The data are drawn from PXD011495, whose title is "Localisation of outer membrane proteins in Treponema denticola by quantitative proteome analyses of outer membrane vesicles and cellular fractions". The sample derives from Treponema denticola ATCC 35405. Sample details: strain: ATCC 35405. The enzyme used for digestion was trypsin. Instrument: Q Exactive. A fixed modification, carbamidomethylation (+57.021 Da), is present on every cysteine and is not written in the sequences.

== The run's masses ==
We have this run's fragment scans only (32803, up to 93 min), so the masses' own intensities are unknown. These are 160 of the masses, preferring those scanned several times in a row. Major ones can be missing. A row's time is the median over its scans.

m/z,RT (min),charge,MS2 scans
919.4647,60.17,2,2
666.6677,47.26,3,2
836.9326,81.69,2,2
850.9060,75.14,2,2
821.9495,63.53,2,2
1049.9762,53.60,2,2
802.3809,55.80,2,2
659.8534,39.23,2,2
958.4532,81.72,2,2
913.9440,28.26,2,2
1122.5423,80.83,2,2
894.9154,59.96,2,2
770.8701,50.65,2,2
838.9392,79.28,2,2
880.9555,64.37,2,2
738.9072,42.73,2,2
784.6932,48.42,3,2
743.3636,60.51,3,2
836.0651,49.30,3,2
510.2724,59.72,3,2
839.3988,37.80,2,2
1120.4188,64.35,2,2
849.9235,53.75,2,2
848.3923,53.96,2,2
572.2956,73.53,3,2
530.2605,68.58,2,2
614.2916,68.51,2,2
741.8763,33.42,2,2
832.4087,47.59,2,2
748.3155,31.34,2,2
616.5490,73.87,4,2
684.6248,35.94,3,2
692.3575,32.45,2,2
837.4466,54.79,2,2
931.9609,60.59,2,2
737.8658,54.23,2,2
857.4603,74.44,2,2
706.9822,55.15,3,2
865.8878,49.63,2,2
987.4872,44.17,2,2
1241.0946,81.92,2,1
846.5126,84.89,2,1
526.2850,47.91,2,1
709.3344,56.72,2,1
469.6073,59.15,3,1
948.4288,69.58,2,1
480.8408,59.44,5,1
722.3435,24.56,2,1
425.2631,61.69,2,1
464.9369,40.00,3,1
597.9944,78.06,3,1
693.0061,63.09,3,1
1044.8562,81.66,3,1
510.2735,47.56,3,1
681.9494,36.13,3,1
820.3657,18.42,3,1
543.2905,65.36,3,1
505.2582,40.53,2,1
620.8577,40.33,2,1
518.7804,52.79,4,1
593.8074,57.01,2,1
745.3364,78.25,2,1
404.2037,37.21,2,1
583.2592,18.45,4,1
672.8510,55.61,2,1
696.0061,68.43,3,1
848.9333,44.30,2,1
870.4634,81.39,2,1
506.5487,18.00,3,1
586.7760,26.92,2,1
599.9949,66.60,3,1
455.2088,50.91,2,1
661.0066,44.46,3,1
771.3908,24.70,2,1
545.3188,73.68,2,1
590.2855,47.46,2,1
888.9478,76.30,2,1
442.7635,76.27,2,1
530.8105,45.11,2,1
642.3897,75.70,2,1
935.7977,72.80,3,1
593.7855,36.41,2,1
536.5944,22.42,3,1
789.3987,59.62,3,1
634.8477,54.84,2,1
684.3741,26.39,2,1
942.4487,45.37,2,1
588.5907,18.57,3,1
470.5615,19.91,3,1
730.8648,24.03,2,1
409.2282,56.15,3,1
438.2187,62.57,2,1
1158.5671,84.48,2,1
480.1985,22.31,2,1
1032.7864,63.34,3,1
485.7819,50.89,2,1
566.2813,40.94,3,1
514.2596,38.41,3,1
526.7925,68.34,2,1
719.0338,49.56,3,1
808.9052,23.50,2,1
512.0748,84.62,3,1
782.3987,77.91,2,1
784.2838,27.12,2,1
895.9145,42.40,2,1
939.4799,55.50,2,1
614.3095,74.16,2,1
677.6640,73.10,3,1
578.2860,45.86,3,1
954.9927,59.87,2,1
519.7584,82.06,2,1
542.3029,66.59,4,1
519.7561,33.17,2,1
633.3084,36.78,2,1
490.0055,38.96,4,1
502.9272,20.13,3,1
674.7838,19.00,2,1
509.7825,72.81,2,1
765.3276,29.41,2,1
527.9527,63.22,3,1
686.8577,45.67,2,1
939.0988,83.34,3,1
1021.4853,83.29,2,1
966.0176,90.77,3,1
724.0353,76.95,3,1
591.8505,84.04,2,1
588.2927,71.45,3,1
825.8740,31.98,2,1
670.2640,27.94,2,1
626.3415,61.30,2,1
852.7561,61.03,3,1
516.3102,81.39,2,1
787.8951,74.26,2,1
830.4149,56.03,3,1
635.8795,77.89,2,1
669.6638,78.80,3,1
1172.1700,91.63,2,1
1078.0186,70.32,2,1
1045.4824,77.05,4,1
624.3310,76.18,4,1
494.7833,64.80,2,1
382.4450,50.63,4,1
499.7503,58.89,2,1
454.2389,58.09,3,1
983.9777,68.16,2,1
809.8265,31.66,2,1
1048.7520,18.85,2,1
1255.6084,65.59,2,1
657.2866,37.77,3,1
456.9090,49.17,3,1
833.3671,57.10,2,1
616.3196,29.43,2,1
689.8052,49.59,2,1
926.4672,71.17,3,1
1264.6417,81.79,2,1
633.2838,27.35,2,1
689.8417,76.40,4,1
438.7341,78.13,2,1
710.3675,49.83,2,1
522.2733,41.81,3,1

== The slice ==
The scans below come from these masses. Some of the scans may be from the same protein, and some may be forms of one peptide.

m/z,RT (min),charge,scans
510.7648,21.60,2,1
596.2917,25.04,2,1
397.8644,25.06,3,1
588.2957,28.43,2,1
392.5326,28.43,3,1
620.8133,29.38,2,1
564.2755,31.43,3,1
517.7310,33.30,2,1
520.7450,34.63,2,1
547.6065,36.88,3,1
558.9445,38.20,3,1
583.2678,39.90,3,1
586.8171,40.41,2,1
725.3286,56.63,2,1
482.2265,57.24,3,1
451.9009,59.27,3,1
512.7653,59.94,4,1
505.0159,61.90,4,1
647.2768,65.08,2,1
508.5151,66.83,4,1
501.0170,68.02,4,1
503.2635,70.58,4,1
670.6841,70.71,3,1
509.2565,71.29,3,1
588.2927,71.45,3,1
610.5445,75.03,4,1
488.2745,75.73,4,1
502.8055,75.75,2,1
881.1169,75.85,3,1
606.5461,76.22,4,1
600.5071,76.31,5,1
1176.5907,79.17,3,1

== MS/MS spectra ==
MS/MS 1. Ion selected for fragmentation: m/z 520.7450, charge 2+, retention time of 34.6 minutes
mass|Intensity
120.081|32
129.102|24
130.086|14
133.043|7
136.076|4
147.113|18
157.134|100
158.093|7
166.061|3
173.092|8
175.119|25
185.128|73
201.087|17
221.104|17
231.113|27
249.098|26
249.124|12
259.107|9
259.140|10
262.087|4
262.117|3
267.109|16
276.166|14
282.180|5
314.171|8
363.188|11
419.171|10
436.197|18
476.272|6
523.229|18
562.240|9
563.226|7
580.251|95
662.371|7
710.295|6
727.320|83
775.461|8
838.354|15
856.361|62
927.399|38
Labelled peaks:
175.119	y1 +R
276.166	y2 +T
436.197	y3 +C
523.229	y4 +S
262.117	y4++
580.251	y5 +G
727.320	y6 +F
856.361	y7 +E
927.399	y8 +A
185.128	b2 +LA
314.171	b3 +E
158.093	y1-NH3
259.140	y2-NH3
419.171	y3-NH3
562.240	y5-H2O
563.226	y5-NH3
710.295	y6-NH3
838.354	y7-H2O
157.134	a2
173.092	internal AE-CO
201.087	internal AE
262.087	internal CT
120.081	Imm-F
133.043	Imm-C(cam)
Top candidate: LAEFGSCTR
Estimated probability: 0.99
Source protein: Threonine--tRNA ligase (thrS, Q73NR2)

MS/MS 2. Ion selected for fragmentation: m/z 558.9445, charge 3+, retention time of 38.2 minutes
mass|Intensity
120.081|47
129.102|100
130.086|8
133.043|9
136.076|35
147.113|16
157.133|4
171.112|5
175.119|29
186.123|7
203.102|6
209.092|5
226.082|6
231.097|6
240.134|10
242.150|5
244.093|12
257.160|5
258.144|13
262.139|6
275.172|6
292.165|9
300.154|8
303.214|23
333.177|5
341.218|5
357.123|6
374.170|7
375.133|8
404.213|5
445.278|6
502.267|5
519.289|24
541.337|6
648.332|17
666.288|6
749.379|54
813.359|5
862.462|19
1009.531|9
Labelled peaks:
175.119	y1 +R
303.214	y2 +K
519.289	y4 +SE
648.332	y5 +E
749.379	y6 +T
862.462	y7 +I
1009.531	y8 +F
292.165	b2 +YK
666.288	b5 +ENM
813.359	b6 +F
502.267	y4-NH3
203.102	internal TE-CO
226.082	internal EN-H2O
231.097	internal TE
240.134	internal KE-H2O
244.093	internal EN
258.144	internal KE
357.123	internal ENM-H2O
375.133	internal ENM
120.081	Imm-F
136.076	Imm-Y
Top candidate: YKENMFITESEKR
Estimated probability: 0.99
Source protein: Threonine--tRNA ligase (thrS, Q73NR2)

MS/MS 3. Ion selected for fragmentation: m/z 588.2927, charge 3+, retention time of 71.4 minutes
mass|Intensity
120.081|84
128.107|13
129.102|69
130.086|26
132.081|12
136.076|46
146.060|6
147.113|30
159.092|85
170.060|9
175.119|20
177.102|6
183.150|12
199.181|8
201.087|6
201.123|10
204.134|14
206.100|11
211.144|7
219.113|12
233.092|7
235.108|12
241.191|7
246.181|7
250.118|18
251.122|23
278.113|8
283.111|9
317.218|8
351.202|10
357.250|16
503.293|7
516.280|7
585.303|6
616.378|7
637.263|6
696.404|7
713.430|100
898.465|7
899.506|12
Labelled peaks:
147.113	y1 +K
246.181	y2 +V
129.102	y1-H2O
130.086	y1-NH3
637.263	b11-H2O++
283.111	a2
120.081	Imm-F
136.076	Imm-Y
Top candidate: M[+15.9949]YADFGFAEDKILVK
Estimated probability: 0.35
Lower-ranked matches: another sequence or form (0.65)
Source protein: Threonine--tRNA ligase (thrS, Q73NR2), if the peptide is right

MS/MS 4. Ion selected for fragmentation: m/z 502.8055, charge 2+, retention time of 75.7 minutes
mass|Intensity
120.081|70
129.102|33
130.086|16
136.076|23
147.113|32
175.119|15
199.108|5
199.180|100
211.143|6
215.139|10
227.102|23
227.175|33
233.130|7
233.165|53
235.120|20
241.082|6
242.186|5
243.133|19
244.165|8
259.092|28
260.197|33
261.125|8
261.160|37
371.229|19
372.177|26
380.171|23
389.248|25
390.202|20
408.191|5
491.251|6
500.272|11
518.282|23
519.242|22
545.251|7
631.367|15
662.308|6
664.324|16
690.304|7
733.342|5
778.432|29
Labelled peaks:
147.113	y1 +K
260.197	y2 +I
518.282	y4 +EE
631.367	y5 +I
778.432	y6 +F
227.175	b2 +LL
129.102	y1-H2O
130.086	y1-NH3
242.186	y2-H2O
371.229	y3-H2O
500.272	y4-H2O
199.180	a2
215.139	internal IE-CO
233.165	internal LF-CO
241.082	internal EE-H2O
243.133	internal IE
259.092	internal EE
261.160	internal LF
372.177	internal IEE
390.202	internal FIE
519.242	internal FIEE
120.081	Imm-F
Top candidate: LLFIEEIK
Estimated probability: 0.99
Source protein: cysteine desulfurase (TDE_0679, Q73PW6)

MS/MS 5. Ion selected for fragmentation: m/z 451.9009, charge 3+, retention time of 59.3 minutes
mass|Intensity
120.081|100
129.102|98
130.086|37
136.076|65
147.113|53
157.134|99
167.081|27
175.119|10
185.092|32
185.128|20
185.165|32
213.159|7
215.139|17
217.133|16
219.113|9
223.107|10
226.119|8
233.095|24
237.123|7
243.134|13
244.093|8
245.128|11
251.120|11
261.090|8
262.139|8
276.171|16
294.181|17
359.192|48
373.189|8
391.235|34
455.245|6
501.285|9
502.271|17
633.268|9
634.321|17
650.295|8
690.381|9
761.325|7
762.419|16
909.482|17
Labelled peaks:
147.113	y1 +K
294.181	y2 +F
391.235	y3 +P
634.321	y5 +DQ
762.419	y6 +K
909.482	y7 +F
455.245	y7++
185.128	b2 +AL
129.102	y1-H2O
130.086	y1-NH3
276.171	y2-H2O
501.285	y4-H2O
502.271	y4-NH3
157.134	a2
215.139	internal LE-CO
217.133	internal PF-CO
226.119	internal QP
233.095	internal EM-CO
243.134	internal LE
244.093	internal DQ
245.128	internal PF
261.090	internal EM
373.189	internal QPF
120.081	Imm-F
Top candidate: ALEMFKDQPFK
Estimated probability: 0.99
Source protein: Threonine--tRNA ligase (thrS, Q73NR2)

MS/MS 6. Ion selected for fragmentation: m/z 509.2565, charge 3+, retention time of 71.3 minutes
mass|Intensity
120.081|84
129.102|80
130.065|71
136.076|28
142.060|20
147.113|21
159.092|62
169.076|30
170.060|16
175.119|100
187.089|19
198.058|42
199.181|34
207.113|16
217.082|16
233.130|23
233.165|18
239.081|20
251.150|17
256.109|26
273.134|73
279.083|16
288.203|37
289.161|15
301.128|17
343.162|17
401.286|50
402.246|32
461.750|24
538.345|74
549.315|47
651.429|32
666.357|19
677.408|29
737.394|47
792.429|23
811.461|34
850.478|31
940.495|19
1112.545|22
Labelled peaks:
175.119	y1 +R
288.203	y2 +I
401.286	y3 +L
538.345	y4 +H
651.429	y5 +L
811.461	y6 +C
940.495	y7 +E
1112.545	y9 +GD
301.128	b2 +NW
461.750	y7-H2O++
273.134	a2
159.092	Imm-W
Top candidate: NWLGDECLHLIR
Estimated probability: 0.99
Source protein: NAD glycohydrolase translocation F5/8 type C domain-containing protein (TDE_0262, Q73R30)

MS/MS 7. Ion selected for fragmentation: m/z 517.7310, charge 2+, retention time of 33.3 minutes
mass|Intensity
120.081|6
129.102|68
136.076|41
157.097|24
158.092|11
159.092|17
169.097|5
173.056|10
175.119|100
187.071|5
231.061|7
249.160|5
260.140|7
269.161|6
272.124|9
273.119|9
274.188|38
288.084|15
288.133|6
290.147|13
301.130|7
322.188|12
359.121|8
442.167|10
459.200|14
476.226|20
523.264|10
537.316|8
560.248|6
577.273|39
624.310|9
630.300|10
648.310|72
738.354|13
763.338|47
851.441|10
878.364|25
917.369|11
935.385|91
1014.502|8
Labelled peaks:
175.119	y1 +R
290.147	y2 +D
476.226	y3 +W
577.273	y4 +T
648.310	y5 +A
763.338	y6 +D
878.364	y7 +D
935.385	y8 +G
157.097	b2 +VG
272.124	b3 +D
158.092	y1-NH3
273.119	y2-NH3
459.200	y3-NH3
560.248	y4-NH3
630.300	y5-H2O
917.369	y8-H2O
129.102	a2
173.056	internal GD
187.071	internal DA
231.061	internal DD
260.140	internal TW-CO
288.084	internal GDD
288.133	internal TW
359.121	internal GDDA
159.092	Imm-W
Top candidate: VGDDATWDR
Estimated probability: 0.99
Source protein: Threonine--tRNA ligase (thrS, Q73NR2)

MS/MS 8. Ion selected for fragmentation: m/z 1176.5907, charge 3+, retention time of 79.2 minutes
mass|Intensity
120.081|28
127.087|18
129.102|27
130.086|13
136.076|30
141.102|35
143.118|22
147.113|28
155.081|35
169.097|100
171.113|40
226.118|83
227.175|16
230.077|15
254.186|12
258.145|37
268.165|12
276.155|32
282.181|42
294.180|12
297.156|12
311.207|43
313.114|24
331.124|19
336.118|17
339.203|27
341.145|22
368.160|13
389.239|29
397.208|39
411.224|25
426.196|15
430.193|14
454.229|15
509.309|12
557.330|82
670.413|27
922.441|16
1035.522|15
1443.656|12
Labelled peaks:
147.113	y1 +K
276.155	y2 +E
389.239	y3 +I
557.330	y5 +PA
670.413	y6 +L
171.113	b2 +VA
509.309	b6
129.102	y1-H2O
130.086	y1-NH3
258.145	y2-H2O
143.118	a2
226.118	internal GPA
268.165	internal IGP
282.181	internal PAI
336.118	internal DYG
339.203	internal AIGP
368.160	internal YGF
397.208	internal PAID
411.224	internal PAIE
120.081	Imm-F
136.076	Imm-Y
Top candidate: VAIGPAIDYGFYYDFELPRPINNDDLPAIEK isolated at M+2
Estimated probability: 0.45
Lower-ranked matches: VAIGPAIDYGFYYDFELPRPINN[+0.9840]DDLPAIEK isolated at M+1 (0.05); VAIGPAIDYGFYYDFELPRPIN[+0.9840]NDDLPAIEK isolated at M+1 (0.05); another sequence or form (0.45)
Deamidation and a 13C precursor both add about 1 Da.
Source protein: Threonine--tRNA ligase (thrS, Q73NR2), if the peptide is right

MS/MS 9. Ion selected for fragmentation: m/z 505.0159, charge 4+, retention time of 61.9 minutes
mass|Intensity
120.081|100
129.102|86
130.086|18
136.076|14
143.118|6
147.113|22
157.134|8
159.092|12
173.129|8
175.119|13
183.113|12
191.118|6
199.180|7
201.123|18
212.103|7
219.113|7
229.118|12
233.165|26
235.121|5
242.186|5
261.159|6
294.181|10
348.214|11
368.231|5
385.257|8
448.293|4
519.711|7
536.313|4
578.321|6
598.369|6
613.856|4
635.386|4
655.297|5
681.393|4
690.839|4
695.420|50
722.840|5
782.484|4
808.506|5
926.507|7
Labelled peaks:
147.113	y1 +K
294.181	y2 +F
536.313	y4 +EI
635.386	y5 +V
926.507	y8 +PGH
722.840	y12++
261.159	b2 +LF
129.102	y1-H2O
130.086	y1-NH3
690.839	y12-CH4SO++
233.165	a2
120.081	Imm-F
Top candidate: LFALKPM[+15.9949]NCPGHVEIFK
Estimated probability: 0.90
Source protein: Threonine--tRNA ligase (thrS, Q73NR2)
Likely co-fragmented peptide: VTIPNVPIR (2+, m/z 504.81): y1 175.119, b2 201.123, y3 385.257, y5 598.369, y6 695.420, y7 808.506

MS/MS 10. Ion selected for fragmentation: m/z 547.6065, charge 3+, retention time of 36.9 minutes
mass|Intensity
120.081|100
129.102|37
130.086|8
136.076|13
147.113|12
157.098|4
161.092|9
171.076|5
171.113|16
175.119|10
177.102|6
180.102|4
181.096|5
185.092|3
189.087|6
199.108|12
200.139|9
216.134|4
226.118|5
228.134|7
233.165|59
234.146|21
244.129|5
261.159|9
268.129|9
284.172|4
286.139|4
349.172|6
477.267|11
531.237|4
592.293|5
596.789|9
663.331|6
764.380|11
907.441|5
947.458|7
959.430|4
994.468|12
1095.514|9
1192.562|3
Labelled peaks: no ion series assigned
Top candidate: no peptide assigned

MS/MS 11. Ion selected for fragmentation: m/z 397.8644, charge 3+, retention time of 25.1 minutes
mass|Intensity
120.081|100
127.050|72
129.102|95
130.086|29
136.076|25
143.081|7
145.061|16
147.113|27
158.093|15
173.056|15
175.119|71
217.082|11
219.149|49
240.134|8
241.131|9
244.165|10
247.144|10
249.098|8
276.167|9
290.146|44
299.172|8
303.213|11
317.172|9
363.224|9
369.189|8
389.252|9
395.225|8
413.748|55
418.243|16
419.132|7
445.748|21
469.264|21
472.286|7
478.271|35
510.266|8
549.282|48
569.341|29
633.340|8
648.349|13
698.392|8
Labelled peaks:
175.119	y1 +R
276.167	y2 +T
389.252	y3 +L
633.340	y5 +PM[+15.9949]
317.172	y5++
395.225	y6++ +R
445.748	y7++ +T
510.266	y8++ +E
173.056	b2 +GD
158.093	y1-NH3
472.286	y4-CH4SO
569.341	y5-CH4SO
363.224	y6-CH4SO++
413.748	y7-CH4SO++
478.271	y8-CH4SO++
145.061	a2
Top candidate: GDETRPM[+15.9949]LTR
Estimated probability: 0.99
Source protein: Threonine--tRNA ligase (thrS, Q73NR2)

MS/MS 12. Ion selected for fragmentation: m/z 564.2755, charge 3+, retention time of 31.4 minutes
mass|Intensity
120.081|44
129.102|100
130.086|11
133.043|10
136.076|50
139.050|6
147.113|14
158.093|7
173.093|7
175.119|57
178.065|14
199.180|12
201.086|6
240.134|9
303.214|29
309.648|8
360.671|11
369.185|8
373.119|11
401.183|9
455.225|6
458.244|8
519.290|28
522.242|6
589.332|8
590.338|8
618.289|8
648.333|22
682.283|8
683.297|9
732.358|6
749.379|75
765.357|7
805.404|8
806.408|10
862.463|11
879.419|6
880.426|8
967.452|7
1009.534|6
Against scan 2, this peptide measures about 15.99 Da heavier. Recurring here: scan 2's y1, y2, y4, y5, y6, y7 and y8. Shifted by that mass: scan 2's b5 to 682.283.
Labelled peaks:
175.119	y1 +R
303.214	y2 +K
519.290	y4 +SE
648.333	y5 +E
749.379	y6 +T
862.463	y7 +I
1009.534	y8 +F
682.283	b5
522.242	b8++ +FIT
158.093	y1-NH3
732.358	y6-NH3
618.289	b5-CH4SO
765.357	b6-CH4SO
120.081	Imm-F
136.076	Imm-Y
Top candidate: YKENM[+15.9949]FITESEKR
Estimated probability: 0.98
Source protein: Threonine--tRNA ligase (thrS, Q73NR2)

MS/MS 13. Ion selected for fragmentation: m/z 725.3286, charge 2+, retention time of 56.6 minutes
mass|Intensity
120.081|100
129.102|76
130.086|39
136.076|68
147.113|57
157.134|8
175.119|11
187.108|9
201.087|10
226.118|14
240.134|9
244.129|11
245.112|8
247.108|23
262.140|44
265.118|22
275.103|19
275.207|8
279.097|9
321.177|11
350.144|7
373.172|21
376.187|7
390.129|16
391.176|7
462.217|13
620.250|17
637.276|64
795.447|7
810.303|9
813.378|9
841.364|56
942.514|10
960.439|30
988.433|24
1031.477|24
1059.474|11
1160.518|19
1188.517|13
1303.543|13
Labelled peaks:
147.113	y1 +K
262.140	y2 +D
462.217	y4 +AE
813.378	y7 +FGF
637.276	b5
841.364	b7 +FG
988.433	b8 +F
1059.474	b9 +A
1188.517	b10 +E
1303.543	b11 +D
129.102	y1-H2O
130.086	y1-NH3
244.129	y2-H2O
245.112	y2-NH3
373.172	y3-H2O
620.250	b5-NH3
960.439	a8
1031.477	a9
1160.518	a10
201.087	internal AE
120.081	Imm-F
136.076	Imm-Y
Top candidate: RMYADFGFAEDK
Estimated probability: 0.99
Source protein: Threonine--tRNA ligase (thrS, Q73NR2)

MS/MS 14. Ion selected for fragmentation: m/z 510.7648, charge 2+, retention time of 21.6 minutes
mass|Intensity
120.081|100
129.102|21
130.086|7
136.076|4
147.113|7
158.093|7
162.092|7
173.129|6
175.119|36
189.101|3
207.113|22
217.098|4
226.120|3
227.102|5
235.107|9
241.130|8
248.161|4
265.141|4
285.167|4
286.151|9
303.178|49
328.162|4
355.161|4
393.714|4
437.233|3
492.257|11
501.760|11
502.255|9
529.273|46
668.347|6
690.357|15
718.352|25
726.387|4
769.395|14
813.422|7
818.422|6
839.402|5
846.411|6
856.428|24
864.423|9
Labelled peaks:
175.119	y1 +R
303.178	y2 +Q
529.273	y4 +PE
265.141	y4++
393.714	y6++ +TR
437.233	y7++ +S
235.107	b2 +FS
492.257	b4 +TR
718.352	b6 +PE
846.411	b7 +Q
158.093	y1-NH3
285.167	y2-H2O
286.151	y2-NH3
668.347	y5-NH3
769.395	y6-NH3
856.428	y7-NH3
217.098	b2-H2O
207.113	a2
690.357	a6
818.422	a7
501.760	precursor-H2O++
502.255	precursor-NH3++
227.102	internal PE
355.161	internal PEQ
120.081	Imm-F
Top candidate: FSTRPEQR
Estimated probability: 0.99
Source protein: Threonine--tRNA ligase (thrS, Q73NR2)

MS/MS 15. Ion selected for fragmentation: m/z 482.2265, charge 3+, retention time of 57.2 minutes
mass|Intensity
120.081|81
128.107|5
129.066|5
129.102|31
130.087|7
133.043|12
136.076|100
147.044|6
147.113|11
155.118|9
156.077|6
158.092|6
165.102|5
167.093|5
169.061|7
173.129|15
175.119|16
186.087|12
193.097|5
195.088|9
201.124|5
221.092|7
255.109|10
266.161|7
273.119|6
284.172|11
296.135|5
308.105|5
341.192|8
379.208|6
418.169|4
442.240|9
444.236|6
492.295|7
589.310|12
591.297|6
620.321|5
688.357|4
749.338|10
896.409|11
Labelled peaks:
147.113	y1 +K
284.172	y2 +H
341.192	y3 +G
442.240	y4 +T
589.310	y5 +F
749.338	y6 +C
896.409	y7 +F
221.092	b2 +YG
129.102	y1-H2O
130.087	y1-NH3
266.161	y2-H2O
418.169	b4-H2O
193.097	a2
158.092	internal GQ-CO
167.093	internal GH-CO
173.129	internal SI-CO
186.087	internal GQ
195.088	internal GH
201.124	internal SI
255.109	internal GQS-H2O
273.119	internal GQS
296.135	internal TGH
308.105	internal FC
120.081	Imm-F
133.043	Imm-C(cam)
136.076	Imm-Y
Top candidate: YGQSIFCFTGHK
Estimated probability: 0.99
Source protein: cysteine desulfurase (TDE_0679, Q73PW6)

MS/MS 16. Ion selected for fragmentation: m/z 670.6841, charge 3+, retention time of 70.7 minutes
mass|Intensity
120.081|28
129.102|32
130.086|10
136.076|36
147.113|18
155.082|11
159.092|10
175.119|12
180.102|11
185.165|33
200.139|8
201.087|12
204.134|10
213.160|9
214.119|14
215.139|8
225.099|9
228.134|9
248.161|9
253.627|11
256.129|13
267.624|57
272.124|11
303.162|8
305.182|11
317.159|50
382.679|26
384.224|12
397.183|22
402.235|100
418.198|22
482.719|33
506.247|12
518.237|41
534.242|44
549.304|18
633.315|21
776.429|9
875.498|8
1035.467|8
Labelled peaks:
147.113	y1 +K
248.161	y2 +T
305.182	y3 +G
402.235	y4 +P
549.304	y5 +F
776.429	y7 +NL
875.498	y8 +V
225.099	b2 +HS
397.183	b4 +TA
534.242	b5 +H
267.624	b5++
633.315	b6 +V
317.159	b6++
382.679	b7++ +M
418.198	b8++ +A
482.719	b9++ +E
1035.467	b10 +A
518.237	b10++
129.102	y1-H2O
130.086	y1-NH3
384.224	y4-H2O
506.247	a5
155.082	internal PG
200.139	internal NL-CO
201.087	internal AE
214.119	internal VN
228.134	internal NL
256.129	internal PGT
272.124	internal AEA
120.081	Imm-F
Top candidate: HSTAHVMAEAVVNLFPGTK isolated at M+1
Estimated probability: 0.99
Source protein: Threonine--tRNA ligase (thrS, Q73NR2)

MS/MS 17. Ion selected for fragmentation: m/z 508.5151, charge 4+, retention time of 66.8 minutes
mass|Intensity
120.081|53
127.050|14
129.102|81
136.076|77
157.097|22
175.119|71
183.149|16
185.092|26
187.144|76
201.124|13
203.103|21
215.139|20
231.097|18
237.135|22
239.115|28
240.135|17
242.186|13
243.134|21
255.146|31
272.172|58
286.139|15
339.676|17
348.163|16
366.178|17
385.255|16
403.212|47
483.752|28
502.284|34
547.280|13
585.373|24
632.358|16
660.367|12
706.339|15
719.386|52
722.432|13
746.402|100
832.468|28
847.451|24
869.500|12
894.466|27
Labelled peaks:
175.119	y1 +R
272.172	y2 +P
403.212	y3 +M
502.284	y4 +V
746.402	y6 +PF
847.451	y7 +T
242.186	b2 +IK
706.339	b6
255.146	y2-NH3
243.134	y4-NH3++
483.752	y8-H2O++
237.135	internal VH
239.115	internal HT
366.178	internal EVH
120.081	Imm-F
136.076	Imm-Y
Top candidate: IKEDGYLEVHTPFVMPR
Estimated probability: 0.99
Source protein: Threonine--tRNA ligase (thrS, Q73NR2)
Likely co-fragmented peptide: TLQALEFHTVPLR (3+, m/z 508.96): b2 215.139, y3 385.255, y5 585.373, y6 722.432, y7 869.500

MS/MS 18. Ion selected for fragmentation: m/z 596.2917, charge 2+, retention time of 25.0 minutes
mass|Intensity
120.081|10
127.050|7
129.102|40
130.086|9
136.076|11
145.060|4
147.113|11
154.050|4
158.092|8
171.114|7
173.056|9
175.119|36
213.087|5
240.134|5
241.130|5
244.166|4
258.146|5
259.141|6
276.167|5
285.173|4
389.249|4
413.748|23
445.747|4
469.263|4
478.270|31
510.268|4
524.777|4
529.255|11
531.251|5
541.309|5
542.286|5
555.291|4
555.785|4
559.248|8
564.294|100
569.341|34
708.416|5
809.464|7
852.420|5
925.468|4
The same neutral mass as scan 11, at another charge and at about the same time. Shared peaks include scan 11's b2, y1, y2, y3, y7++ and y8++.
Labelled peaks:
175.119	y1 +R
276.167	y2 +T
389.249	y3 +L
445.747	y7++
510.268	y8++ +E
173.056	b2 +GD
559.248	b5 +ETR
158.092	y1-NH3
259.141	y2-NH3
569.341	y5-CH4SO
413.748	y7-CH4SO++
478.270	y8-CH4SO++
852.420	b8-CH4SO
145.060	a2
531.251	a5
564.294	precursor-CH4SO++
Top candidate: GDETRPM[+15.9949]LTR
Estimated probability: 0.99
Source protein: Threonine--tRNA ligase (thrS, Q73NR2)

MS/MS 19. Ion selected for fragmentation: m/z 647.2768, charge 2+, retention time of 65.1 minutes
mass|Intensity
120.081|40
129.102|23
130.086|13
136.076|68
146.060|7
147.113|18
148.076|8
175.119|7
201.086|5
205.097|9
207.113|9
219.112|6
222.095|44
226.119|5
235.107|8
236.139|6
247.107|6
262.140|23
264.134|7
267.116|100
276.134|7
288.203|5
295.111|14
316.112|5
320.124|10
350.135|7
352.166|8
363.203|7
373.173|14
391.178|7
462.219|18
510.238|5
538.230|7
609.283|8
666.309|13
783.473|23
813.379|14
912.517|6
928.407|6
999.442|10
Relative to scan 13, this peptide measures about 156.10 Da lighter. Shared peaks include scan 13's y1, y2, y4 and y7.
Labelled peaks:
147.113	y1 +K
262.140	y2 +D
462.219	y4 +AE
609.283	y5 +F
666.309	y6 +G
813.379	y7 +F
928.407	y8 +D
999.442	y9 +A
295.111	b2 +MY
129.102	y1-H2O
130.086	y1-NH3
373.173	y3-H2O
267.116	a2
201.086	internal AE
205.097	internal FG
207.113	internal YA-CO
219.112	internal FA
235.107	internal YA
276.134	internal GFA
316.112	internal AED
320.124	internal DFG
350.135	internal YAD
352.166	internal FGF
120.081	Imm-F
136.076	Imm-Y
Top candidate: MYADFGFAEDK
Estimated probability: 0.99
Source protein: Threonine--tRNA ligase (thrS, Q73NR2)

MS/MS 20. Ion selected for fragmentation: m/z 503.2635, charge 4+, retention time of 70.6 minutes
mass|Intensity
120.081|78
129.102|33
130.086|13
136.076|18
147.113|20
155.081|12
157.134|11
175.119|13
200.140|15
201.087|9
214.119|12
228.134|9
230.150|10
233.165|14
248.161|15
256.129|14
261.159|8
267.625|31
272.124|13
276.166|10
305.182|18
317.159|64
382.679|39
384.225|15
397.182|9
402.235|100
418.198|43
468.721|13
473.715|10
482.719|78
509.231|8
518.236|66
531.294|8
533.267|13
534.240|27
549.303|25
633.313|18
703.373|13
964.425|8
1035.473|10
Labelled peaks:
147.113	y1 +K
248.161	y2 +T
305.182	y3 +G
402.235	y4 +P
549.303	y5 +F
397.182	b4
534.240	b5 +H
267.625	b5++
633.313	b6 +V
317.159	b6++
382.679	b7++ +M
418.198	b8++ +A
964.425	b9 +E
482.719	b9++
1035.473	b10 +A
518.236	b10++
129.102	y1-H2O
130.086	y1-NH3
230.150	y2-H2O
384.225	y4-H2O
531.294	y5-H2O
473.715	b9-H2O++
509.231	b10-H2O++
155.081	internal PG
200.140	internal NL-CO
201.087	internal AE
214.119	internal VN
228.134	internal NL
233.165	internal LF-CO
256.129	internal PGT
261.159	internal LF
272.124	internal AEA
120.081	Imm-F
Top candidate: HSTAHVMAEAVVNLFPGTK isolated at M+1
Estimated probability: 0.99
Source protein: Threonine--tRNA ligase (thrS, Q73NR2)

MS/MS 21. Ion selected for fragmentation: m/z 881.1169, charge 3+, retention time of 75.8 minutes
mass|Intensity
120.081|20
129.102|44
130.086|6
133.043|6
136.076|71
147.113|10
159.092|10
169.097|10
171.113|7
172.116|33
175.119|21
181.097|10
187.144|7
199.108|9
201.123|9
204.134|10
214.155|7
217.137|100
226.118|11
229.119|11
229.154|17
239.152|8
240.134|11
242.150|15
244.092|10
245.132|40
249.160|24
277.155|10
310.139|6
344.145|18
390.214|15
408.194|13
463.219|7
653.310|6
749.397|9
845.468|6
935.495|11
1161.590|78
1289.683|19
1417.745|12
Labelled peaks:
175.119	y1 +R
749.397	y6
935.495	y8 +SV
1161.590	y10 +PE
1289.683	y11 +K
1417.745	y12 +Q
245.132	b2 +MI
408.194	b3 +Y
217.137	a2
171.113	internal VA
201.123	internal LD-CO
214.155	internal LQ-CO
229.119	internal LD
242.150	internal LQ
249.160	internal IY-CO
277.155	internal IY
120.081	Imm-F
136.076	Imm-Y
Top candidate: MIYLDNSATTLQKPESVAQEVFR isolated at M+1
Estimated probability: 0.90
Source protein: cysteine desulfurase (TDE_0679, Q73PW6)

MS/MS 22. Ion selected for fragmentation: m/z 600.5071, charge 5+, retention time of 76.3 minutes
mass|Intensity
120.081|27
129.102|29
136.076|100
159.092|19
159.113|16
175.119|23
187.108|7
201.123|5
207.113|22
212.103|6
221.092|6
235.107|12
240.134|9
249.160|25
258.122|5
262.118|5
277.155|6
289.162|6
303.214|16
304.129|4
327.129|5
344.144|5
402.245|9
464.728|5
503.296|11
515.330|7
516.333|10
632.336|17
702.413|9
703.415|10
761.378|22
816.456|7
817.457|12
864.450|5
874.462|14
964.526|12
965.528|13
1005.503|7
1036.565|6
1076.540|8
Labelled peaks:
175.119	y1 +R
303.214	y2 +K
503.296	y4 +AE
632.336	y5 +E
761.378	y6 +E
874.462	y7 +L
1005.503	y8 +M
1076.540	y9 +A
277.155	b2 +IY
249.160	a2
212.103	internal PN
221.092	internal YG
258.122	internal AW
327.129	internal PND
136.076	Imm-Y
159.092	Imm-W
Top candidate: IYGTAWEKPNDLKEYLAMLEEAEKR isolated at M+1
Estimated probability: 0.90
Source protein: Threonine--tRNA ligase (thrS, Q73NR2)

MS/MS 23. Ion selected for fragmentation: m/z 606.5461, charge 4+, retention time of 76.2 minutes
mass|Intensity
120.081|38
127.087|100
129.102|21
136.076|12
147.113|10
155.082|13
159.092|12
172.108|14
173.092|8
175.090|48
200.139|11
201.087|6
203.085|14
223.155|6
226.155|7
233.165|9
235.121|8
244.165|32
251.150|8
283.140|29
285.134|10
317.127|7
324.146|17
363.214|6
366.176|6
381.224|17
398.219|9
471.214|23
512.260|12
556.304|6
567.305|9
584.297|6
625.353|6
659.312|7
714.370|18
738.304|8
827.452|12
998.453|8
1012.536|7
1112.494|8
Labelled peaks:
147.113	y1 +K
244.165	y2 +P
381.224	y3 +H
567.305	y4 +W
714.370	y5 +F
827.452	y6 +I
1012.536	y8 +GQ
203.085	b2 +AM
317.127	b3 +N
129.102	y1-H2O
226.155	y2-H2O
363.214	y3-H2O
175.090	a2
283.140	internal PGQ
366.176	internal HID
398.219	internal LFH
471.214	internal FWH
512.260	internal NLFH
584.297	internal IFWH
120.081	Imm-F
159.092	Imm-W
Top candidate: AMNLFHIDEENPGQIFWHPK
Estimated probability: 0.90
Source protein: Threonine--tRNA ligase (thrS, Q73NR2)

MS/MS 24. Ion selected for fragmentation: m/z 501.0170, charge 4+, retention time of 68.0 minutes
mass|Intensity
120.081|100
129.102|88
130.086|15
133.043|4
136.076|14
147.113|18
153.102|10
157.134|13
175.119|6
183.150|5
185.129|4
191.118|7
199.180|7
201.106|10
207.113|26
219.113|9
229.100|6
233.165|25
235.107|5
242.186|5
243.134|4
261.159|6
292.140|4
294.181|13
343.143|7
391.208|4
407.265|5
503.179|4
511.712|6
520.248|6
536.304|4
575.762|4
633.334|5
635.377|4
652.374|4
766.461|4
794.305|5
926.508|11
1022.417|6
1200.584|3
Compared with scan 9, this peptide measures about 16.00 Da lighter. Recurring here: that scan's b2, y1, y2, y4, y5 and y8.
Labelled peaks:
147.113	y1 +K
294.181	y2 +F
407.265	y3 +I
536.304	y4 +E
635.377	y5 +V
926.508	y8 +PGH
1200.584	y10 +NC
261.159	b2 +LF
129.102	y1-H2O
130.086	y1-NH3
233.165	a2
157.134	internal AL-CO
185.129	internal AL
191.118	internal FA-CO
201.106	internal PM-CO
219.113	internal FA
229.100	internal PM
242.186	internal LK
243.134	internal EI
292.140	internal PGH
343.143	internal PMN
391.208	internal PGHV
520.248	internal PGHVE
633.334	internal PGHVEI
120.081	Imm-F
133.043	Imm-C(cam)
Top candidate: LFALKPMNCPGHVEIFK
Estimated probability: 0.99
Source protein: Threonine--tRNA ligase (thrS, Q73NR2)

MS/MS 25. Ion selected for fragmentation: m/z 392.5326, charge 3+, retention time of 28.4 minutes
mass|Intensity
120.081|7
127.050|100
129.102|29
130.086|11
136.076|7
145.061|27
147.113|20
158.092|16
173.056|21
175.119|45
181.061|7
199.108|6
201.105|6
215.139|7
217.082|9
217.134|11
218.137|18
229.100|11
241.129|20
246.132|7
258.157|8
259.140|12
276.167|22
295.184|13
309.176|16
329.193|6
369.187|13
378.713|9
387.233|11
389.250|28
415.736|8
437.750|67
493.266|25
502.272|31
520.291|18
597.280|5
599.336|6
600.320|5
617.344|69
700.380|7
Relative to scan 18, this peptide measures about 15.99 Da lighter. Shared peaks include scan 18's b2, y1, y2 and y3. Moved by the same mass, divided by the ion's charge: that scan's y7++ to 437.750, y8++ to 502.272.
Labelled peaks:
175.119	y1 +R
276.167	y2 +T
389.250	y3 +L
520.291	y4 +M
617.344	y5 +P
309.176	y5++
437.750	y7++ +TR
502.272	y8++ +E
173.056	b2 +GD
158.092	y1-NH3
258.157	y2-H2O
259.140	y2-NH3
599.336	y5-H2O
600.320	y5-NH3
378.713	y6-NH3++
493.266	y8-H2O++
145.061	a2
201.105	internal PM-CO
215.139	internal LT
229.100	internal PM
Top candidate: GDETRPMLTR
Estimated probability: 0.99
Source protein: Threonine--tRNA ligase (thrS, Q73NR2)

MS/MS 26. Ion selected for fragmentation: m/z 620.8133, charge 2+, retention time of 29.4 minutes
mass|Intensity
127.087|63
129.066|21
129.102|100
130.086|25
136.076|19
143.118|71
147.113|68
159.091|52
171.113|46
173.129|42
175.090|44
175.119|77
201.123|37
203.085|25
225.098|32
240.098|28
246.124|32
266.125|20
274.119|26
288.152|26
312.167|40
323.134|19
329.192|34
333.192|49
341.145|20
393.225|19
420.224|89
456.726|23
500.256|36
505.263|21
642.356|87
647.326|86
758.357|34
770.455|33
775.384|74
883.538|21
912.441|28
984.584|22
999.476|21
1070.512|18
Labelled peaks:
175.119	y1 +R
329.192	y3 +PG
500.256	y5 +GN
647.326	y6 +F
775.384	y7 +Q
999.476	y9 +SH
1070.512	y10 +A
171.113	b2 +GI
312.167	y3-NH3
758.357	y7-NH3
143.118	a2
Top candidate: GIASHQFGNPGR
Estimated probability: 0.99
Source protein: cysteine desulfurase (TDE_0679, Q73PW6)

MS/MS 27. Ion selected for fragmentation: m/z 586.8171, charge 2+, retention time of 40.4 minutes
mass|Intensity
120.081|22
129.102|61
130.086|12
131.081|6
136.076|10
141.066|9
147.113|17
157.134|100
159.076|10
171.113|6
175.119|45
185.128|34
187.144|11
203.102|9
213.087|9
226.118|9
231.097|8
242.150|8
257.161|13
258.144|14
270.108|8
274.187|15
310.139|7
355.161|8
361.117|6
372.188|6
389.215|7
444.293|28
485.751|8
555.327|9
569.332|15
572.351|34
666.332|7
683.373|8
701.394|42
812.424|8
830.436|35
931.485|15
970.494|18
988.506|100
Labelled peaks:
175.119	y1 +R
274.187	y2 +V
444.293	y4 +GI
572.351	y5 +Q
701.394	y6 +E
830.436	y7 +E
931.485	y8 +T
988.506	y9 +G
185.128	b2 +AL
242.150	b3 +G
257.161	y2-NH3
555.327	y5-NH3
812.424	y7-H2O
970.494	y9-H2O
485.751	y9-H2O++
157.134	a2
131.081	internal GT-CO
141.066	internal GT-H2O
159.076	internal GT
171.113	internal LG
203.102	internal TE-CO
213.087	internal TE-H2O
231.097	internal TE
Top candidate: ALGTEEQGIVR
Estimated probability: 0.99
Source protein: cysteine desulfurase (TDE_0679, Q73PW6)

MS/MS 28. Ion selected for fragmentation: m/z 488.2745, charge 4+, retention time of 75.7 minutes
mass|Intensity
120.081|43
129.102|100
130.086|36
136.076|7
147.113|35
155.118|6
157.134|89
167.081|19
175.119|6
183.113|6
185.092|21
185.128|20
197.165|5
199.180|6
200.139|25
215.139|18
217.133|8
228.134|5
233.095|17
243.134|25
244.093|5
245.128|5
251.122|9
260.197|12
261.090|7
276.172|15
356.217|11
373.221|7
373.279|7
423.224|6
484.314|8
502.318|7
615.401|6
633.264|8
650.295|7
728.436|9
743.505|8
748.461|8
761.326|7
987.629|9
Against scan 5, this peptide measures about 596.39 Da heavier. The peaks in common include scan 5's b2 and y1. Shifted by that mass: that scan's y3 to 987.629 (y8 here).
Labelled peaks:
147.113	y1 +K
260.197	y2 +I
373.279	y3 +L
502.318	y4 +E
615.401	y5 +I
743.505	y6 +K
987.629	y8 +PF
185.128	b2 +AL
129.102	y1-H2O
130.086	y1-NH3
484.314	y4-H2O
157.134	a2
215.139	internal LE-CO
217.133	internal PF-CO
233.095	internal EM-CO
243.134	internal LE
244.093	internal DQ
245.128	internal PF
261.090	internal EM
276.172	internal FK
356.217	internal IEL
373.221	internal PFK
728.436	internal PFKIEL
120.081	Imm-F
Top candidate: ALEMFKDQPFKIELIK
Estimated probability: 0.99
Source protein: Threonine--tRNA ligase (thrS, Q73NR2)

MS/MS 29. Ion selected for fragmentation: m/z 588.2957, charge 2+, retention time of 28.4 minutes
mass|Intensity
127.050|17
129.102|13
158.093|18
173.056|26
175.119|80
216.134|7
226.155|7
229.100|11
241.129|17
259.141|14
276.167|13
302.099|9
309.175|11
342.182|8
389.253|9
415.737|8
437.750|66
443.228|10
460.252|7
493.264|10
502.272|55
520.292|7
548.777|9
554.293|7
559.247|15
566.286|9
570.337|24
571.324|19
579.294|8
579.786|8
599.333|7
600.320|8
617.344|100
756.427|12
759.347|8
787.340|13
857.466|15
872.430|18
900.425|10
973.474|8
Same neutral mass as scan 25, in a different charge state and at about the same time. Shared peaks include scan 25's y1, y2, y3, y4, y5, y5++, y7++ and y8++.
Labelled peaks:
175.119	y1 +R
276.167	y2 +T
389.253	y3 +L
520.292	y4 +M
617.344	y5 +P
309.175	y5++
437.750	y7++ +TR
502.272	y8++ +E
173.056	b2 +GD
302.099	b3 +E
559.247	b5 +TR
787.340	b7 +PM
900.425	b8 +L
158.093	y1-NH3
259.141	y2-NH3
599.333	y5-H2O
600.320	y5-NH3
857.466	y7-NH3
493.264	y8-H2O++
759.347	a7
872.430	a8
579.294	precursor-H2O++
579.786	precursor-NH3++
229.100	internal PM
342.182	internal PML
Top candidate: GDETRPMLTR
Estimated probability: 0.99
Source protein: Threonine--tRNA ligase (thrS, Q73NR2)

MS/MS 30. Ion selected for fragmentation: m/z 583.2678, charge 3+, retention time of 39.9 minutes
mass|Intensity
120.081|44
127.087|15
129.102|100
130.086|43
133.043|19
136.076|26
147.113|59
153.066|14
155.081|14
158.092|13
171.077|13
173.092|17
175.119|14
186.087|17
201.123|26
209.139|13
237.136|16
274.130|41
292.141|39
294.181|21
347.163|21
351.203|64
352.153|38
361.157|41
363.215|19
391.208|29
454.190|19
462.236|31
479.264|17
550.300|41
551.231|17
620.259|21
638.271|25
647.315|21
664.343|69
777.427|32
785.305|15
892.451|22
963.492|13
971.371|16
Labelled peaks:
147.113	y1 +K
294.181	y2 +F
351.203	y3 +G
479.264	y4 +Q
550.300	y5 +A
664.343	y6 +N
777.427	y7 +I
892.451	y8 +D
963.492	y9 +A
155.081	b2 +GP
292.141	b3 +H
391.208	b4 +V
638.271	b6 +CS
785.305	b7 +M[+15.9949]
971.371	b9 +AD
129.102	y1-H2O
130.086	y1-NH3
462.236	y4-NH3
647.315	y6-NH3
274.130	b3-H2O
620.259	b6-H2O
127.087	a2
363.215	a4
158.092	internal NA-CO
186.087	internal NA
209.139	internal HV-CO
237.136	internal HV
120.081	Imm-F
133.043	Imm-C(cam)
Top candidate: GPHVCSM[+15.9949]ADINAQGFK
Estimated probability: 0.99
Source protein: Threonine--tRNA ligase (thrS, Q73NR2)

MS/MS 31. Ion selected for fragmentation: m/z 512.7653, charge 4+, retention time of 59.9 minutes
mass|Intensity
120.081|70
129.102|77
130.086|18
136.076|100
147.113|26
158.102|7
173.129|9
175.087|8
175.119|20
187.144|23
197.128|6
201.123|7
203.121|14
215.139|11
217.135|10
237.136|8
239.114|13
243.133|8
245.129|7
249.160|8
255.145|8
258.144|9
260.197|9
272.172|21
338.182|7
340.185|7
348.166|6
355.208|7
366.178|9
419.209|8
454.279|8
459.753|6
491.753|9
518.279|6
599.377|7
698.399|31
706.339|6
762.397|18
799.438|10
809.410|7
Labelled peaks:
175.119	y1 +R
272.172	y2 +P
419.209	y3 +M[+15.9949]
518.279	y4 +V
762.397	y6 +PF
706.339	b6
255.145	y2-NH3
355.208	y3-CH4SO
454.279	y4-CH4SO
698.399	y6-CH4SO
491.753	y8-H2O++
215.139	internal LE-CO
217.135	internal PF-CO
237.136	internal VH
239.114	internal HT
243.133	internal LE
245.129	internal PF
258.144	internal KE
338.182	internal VHT
348.166	internal EVH-H2O
366.178	internal EVH
120.081	Imm-F
136.076	Imm-Y
Top candidate: IKEDGYLEVHTPFVM[+15.9949]PR isolated at M+1
Estimated probability: 0.90
Source protein: Threonine--tRNA ligase (thrS, Q73NR2)

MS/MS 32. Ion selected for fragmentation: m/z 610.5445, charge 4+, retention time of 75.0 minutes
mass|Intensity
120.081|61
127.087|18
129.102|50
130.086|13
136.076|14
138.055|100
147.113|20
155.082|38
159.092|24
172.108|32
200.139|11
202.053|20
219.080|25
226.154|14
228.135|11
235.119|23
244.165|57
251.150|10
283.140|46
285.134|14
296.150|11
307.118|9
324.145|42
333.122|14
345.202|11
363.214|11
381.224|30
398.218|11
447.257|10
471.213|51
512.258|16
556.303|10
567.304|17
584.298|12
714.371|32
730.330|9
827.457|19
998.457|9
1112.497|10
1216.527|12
Against scan 23, this peptide measures about 15.99 Da heavier. Shared peaks include that scan's y1, y2, y3, y4, y5 and y6. Moved by the same mass: scan 23's b2 to 219.080, b3 to 333.122.
Labelled peaks:
147.113	y1 +K
244.165	y2 +P
381.224	y3 +H
567.304	y4 +W
714.371	y5 +F
827.457	y6 +I
219.080	b2 +AM[+15.9949]
333.122	b3 +N
730.330	b6 +LFH
1216.527	b10
129.102	y1-H2O
130.086	y1-NH3
226.154	y2-H2O
363.214	y3-H2O
155.082	b2-CH4SO
471.213	b8-NH3++
200.139	internal NL-CO
228.135	internal NL
235.119	internal HP
251.150	internal HI
283.140	internal PGQ
285.134	internal FH
296.150	internal WH-CO
324.145	internal WH
398.218	internal LFH
512.258	internal NLFH
584.298	internal IFWH
120.081	Imm-F
159.092	Imm-W
Top candidate: AM[+15.9949]NLFHIDEENPGQIFWHPK
Estimated probability: 0.99
Source protein: Threonine--tRNA ligase (thrS, Q73NR2)

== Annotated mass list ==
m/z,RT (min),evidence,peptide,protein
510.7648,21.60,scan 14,FSTRPEQR,thrS
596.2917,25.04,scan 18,GDETRPM[+15.9949]LTR,thrS
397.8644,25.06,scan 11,GDETRPM[+15.9949]LTR,thrS
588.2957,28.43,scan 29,GDETRPMLTR,thrS
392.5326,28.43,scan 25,GDETRPMLTR,thrS
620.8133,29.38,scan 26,GIASHQFGNPGR,cysteine desulfurase (Q73PW6)
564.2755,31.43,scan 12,YKENM[+15.9949]FITESEKR,thrS
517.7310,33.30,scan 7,VGDDATWDR,thrS
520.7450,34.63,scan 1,LAEFGSCTR,thrS
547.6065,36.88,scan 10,unknown,-
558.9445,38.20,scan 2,YKENMFITESEKR,thrS
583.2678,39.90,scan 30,GPHVCSM[+15.9949]ADINAQGFK,thrS
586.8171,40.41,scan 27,ALGTEEQGIVR,cysteine desulfurase (Q73PW6)
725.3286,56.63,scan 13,RMYADFGFAEDK,thrS
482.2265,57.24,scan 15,YGQSIFCFTGHK,cysteine desulfurase (Q73PW6)
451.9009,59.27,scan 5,ALEMFKDQPFK,thrS
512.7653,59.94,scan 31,IKEDGYLEVHTPFVM[+15.9949]PR isolated at M+1,thrS
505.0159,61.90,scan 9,LFALKPM[+15.9949]NCPGHVEIFK,thrS
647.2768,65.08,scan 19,MYADFGFAEDK,thrS
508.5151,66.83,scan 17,IKEDGYLEVHTPFVMPR,thrS
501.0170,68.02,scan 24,LFALKPMNCPGHVEIFK,thrS
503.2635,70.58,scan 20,HSTAHVMAEAVVNLFPGTK isolated at M+1,thrS
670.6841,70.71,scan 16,HSTAHVMAEAVVNLFPGTK isolated at M+1,thrS
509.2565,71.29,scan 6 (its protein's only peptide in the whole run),NWLGDECLHLIR,NAD glycohydrolase translocation F5/8 type C domain-containing protein (Q73R30) (rests on one peptide)
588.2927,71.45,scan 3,M[+15.9949]YADFGFAEDKILVK (only a guess),"thrS, if the peptide is right"
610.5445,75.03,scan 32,AM[+15.9949]NLFHIDEENPGQIFWHPK,thrS
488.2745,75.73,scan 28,ALEMFKDQPFKIELIK,thrS
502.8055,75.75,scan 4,LLFIEEIK,cysteine desulfurase (Q73PW6)
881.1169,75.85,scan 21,MIYLDNSATTLQKPESVAQEVFR isolated at M+1,cysteine desulfurase (Q73PW6)
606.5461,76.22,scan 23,AMNLFHIDEENPGQIFWHPK,thrS
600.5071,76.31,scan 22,IYGTAWEKPNDLKEYLAMLEEAEKR isolated at M+1,thrS
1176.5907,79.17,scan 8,VAIGPAIDYGFYYDFELPRPINNDDLPAIEK isolated at M+2 (only a guess),"thrS, if the peptide is right"

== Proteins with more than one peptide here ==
- Scans 1, 2, 5, 7, 9, 11, 12, 13, 14, 16, 17, 18, 19, 20, 22, 23, 24, 25, 28, 29, 30, 31 and 32: 15 peptides of Threonine--tRNA ligase (thrS, Q73NR2). These scans cover residues 16-34, 87-102, 124-139, 150-184, 192-211, 227-243, 255-284, 297-305, 348-359 and 364-380 of its 585 residues. Scans 3 and 8 may belong here too.
- Scans 4, 15, 21, 26 and 27: 5 peptides of cysteine desulfurase (TDE_0679, Q73PW6). These scans cover residues 1-35, 190-201, 282-289 and 346-356 of its 382 residues.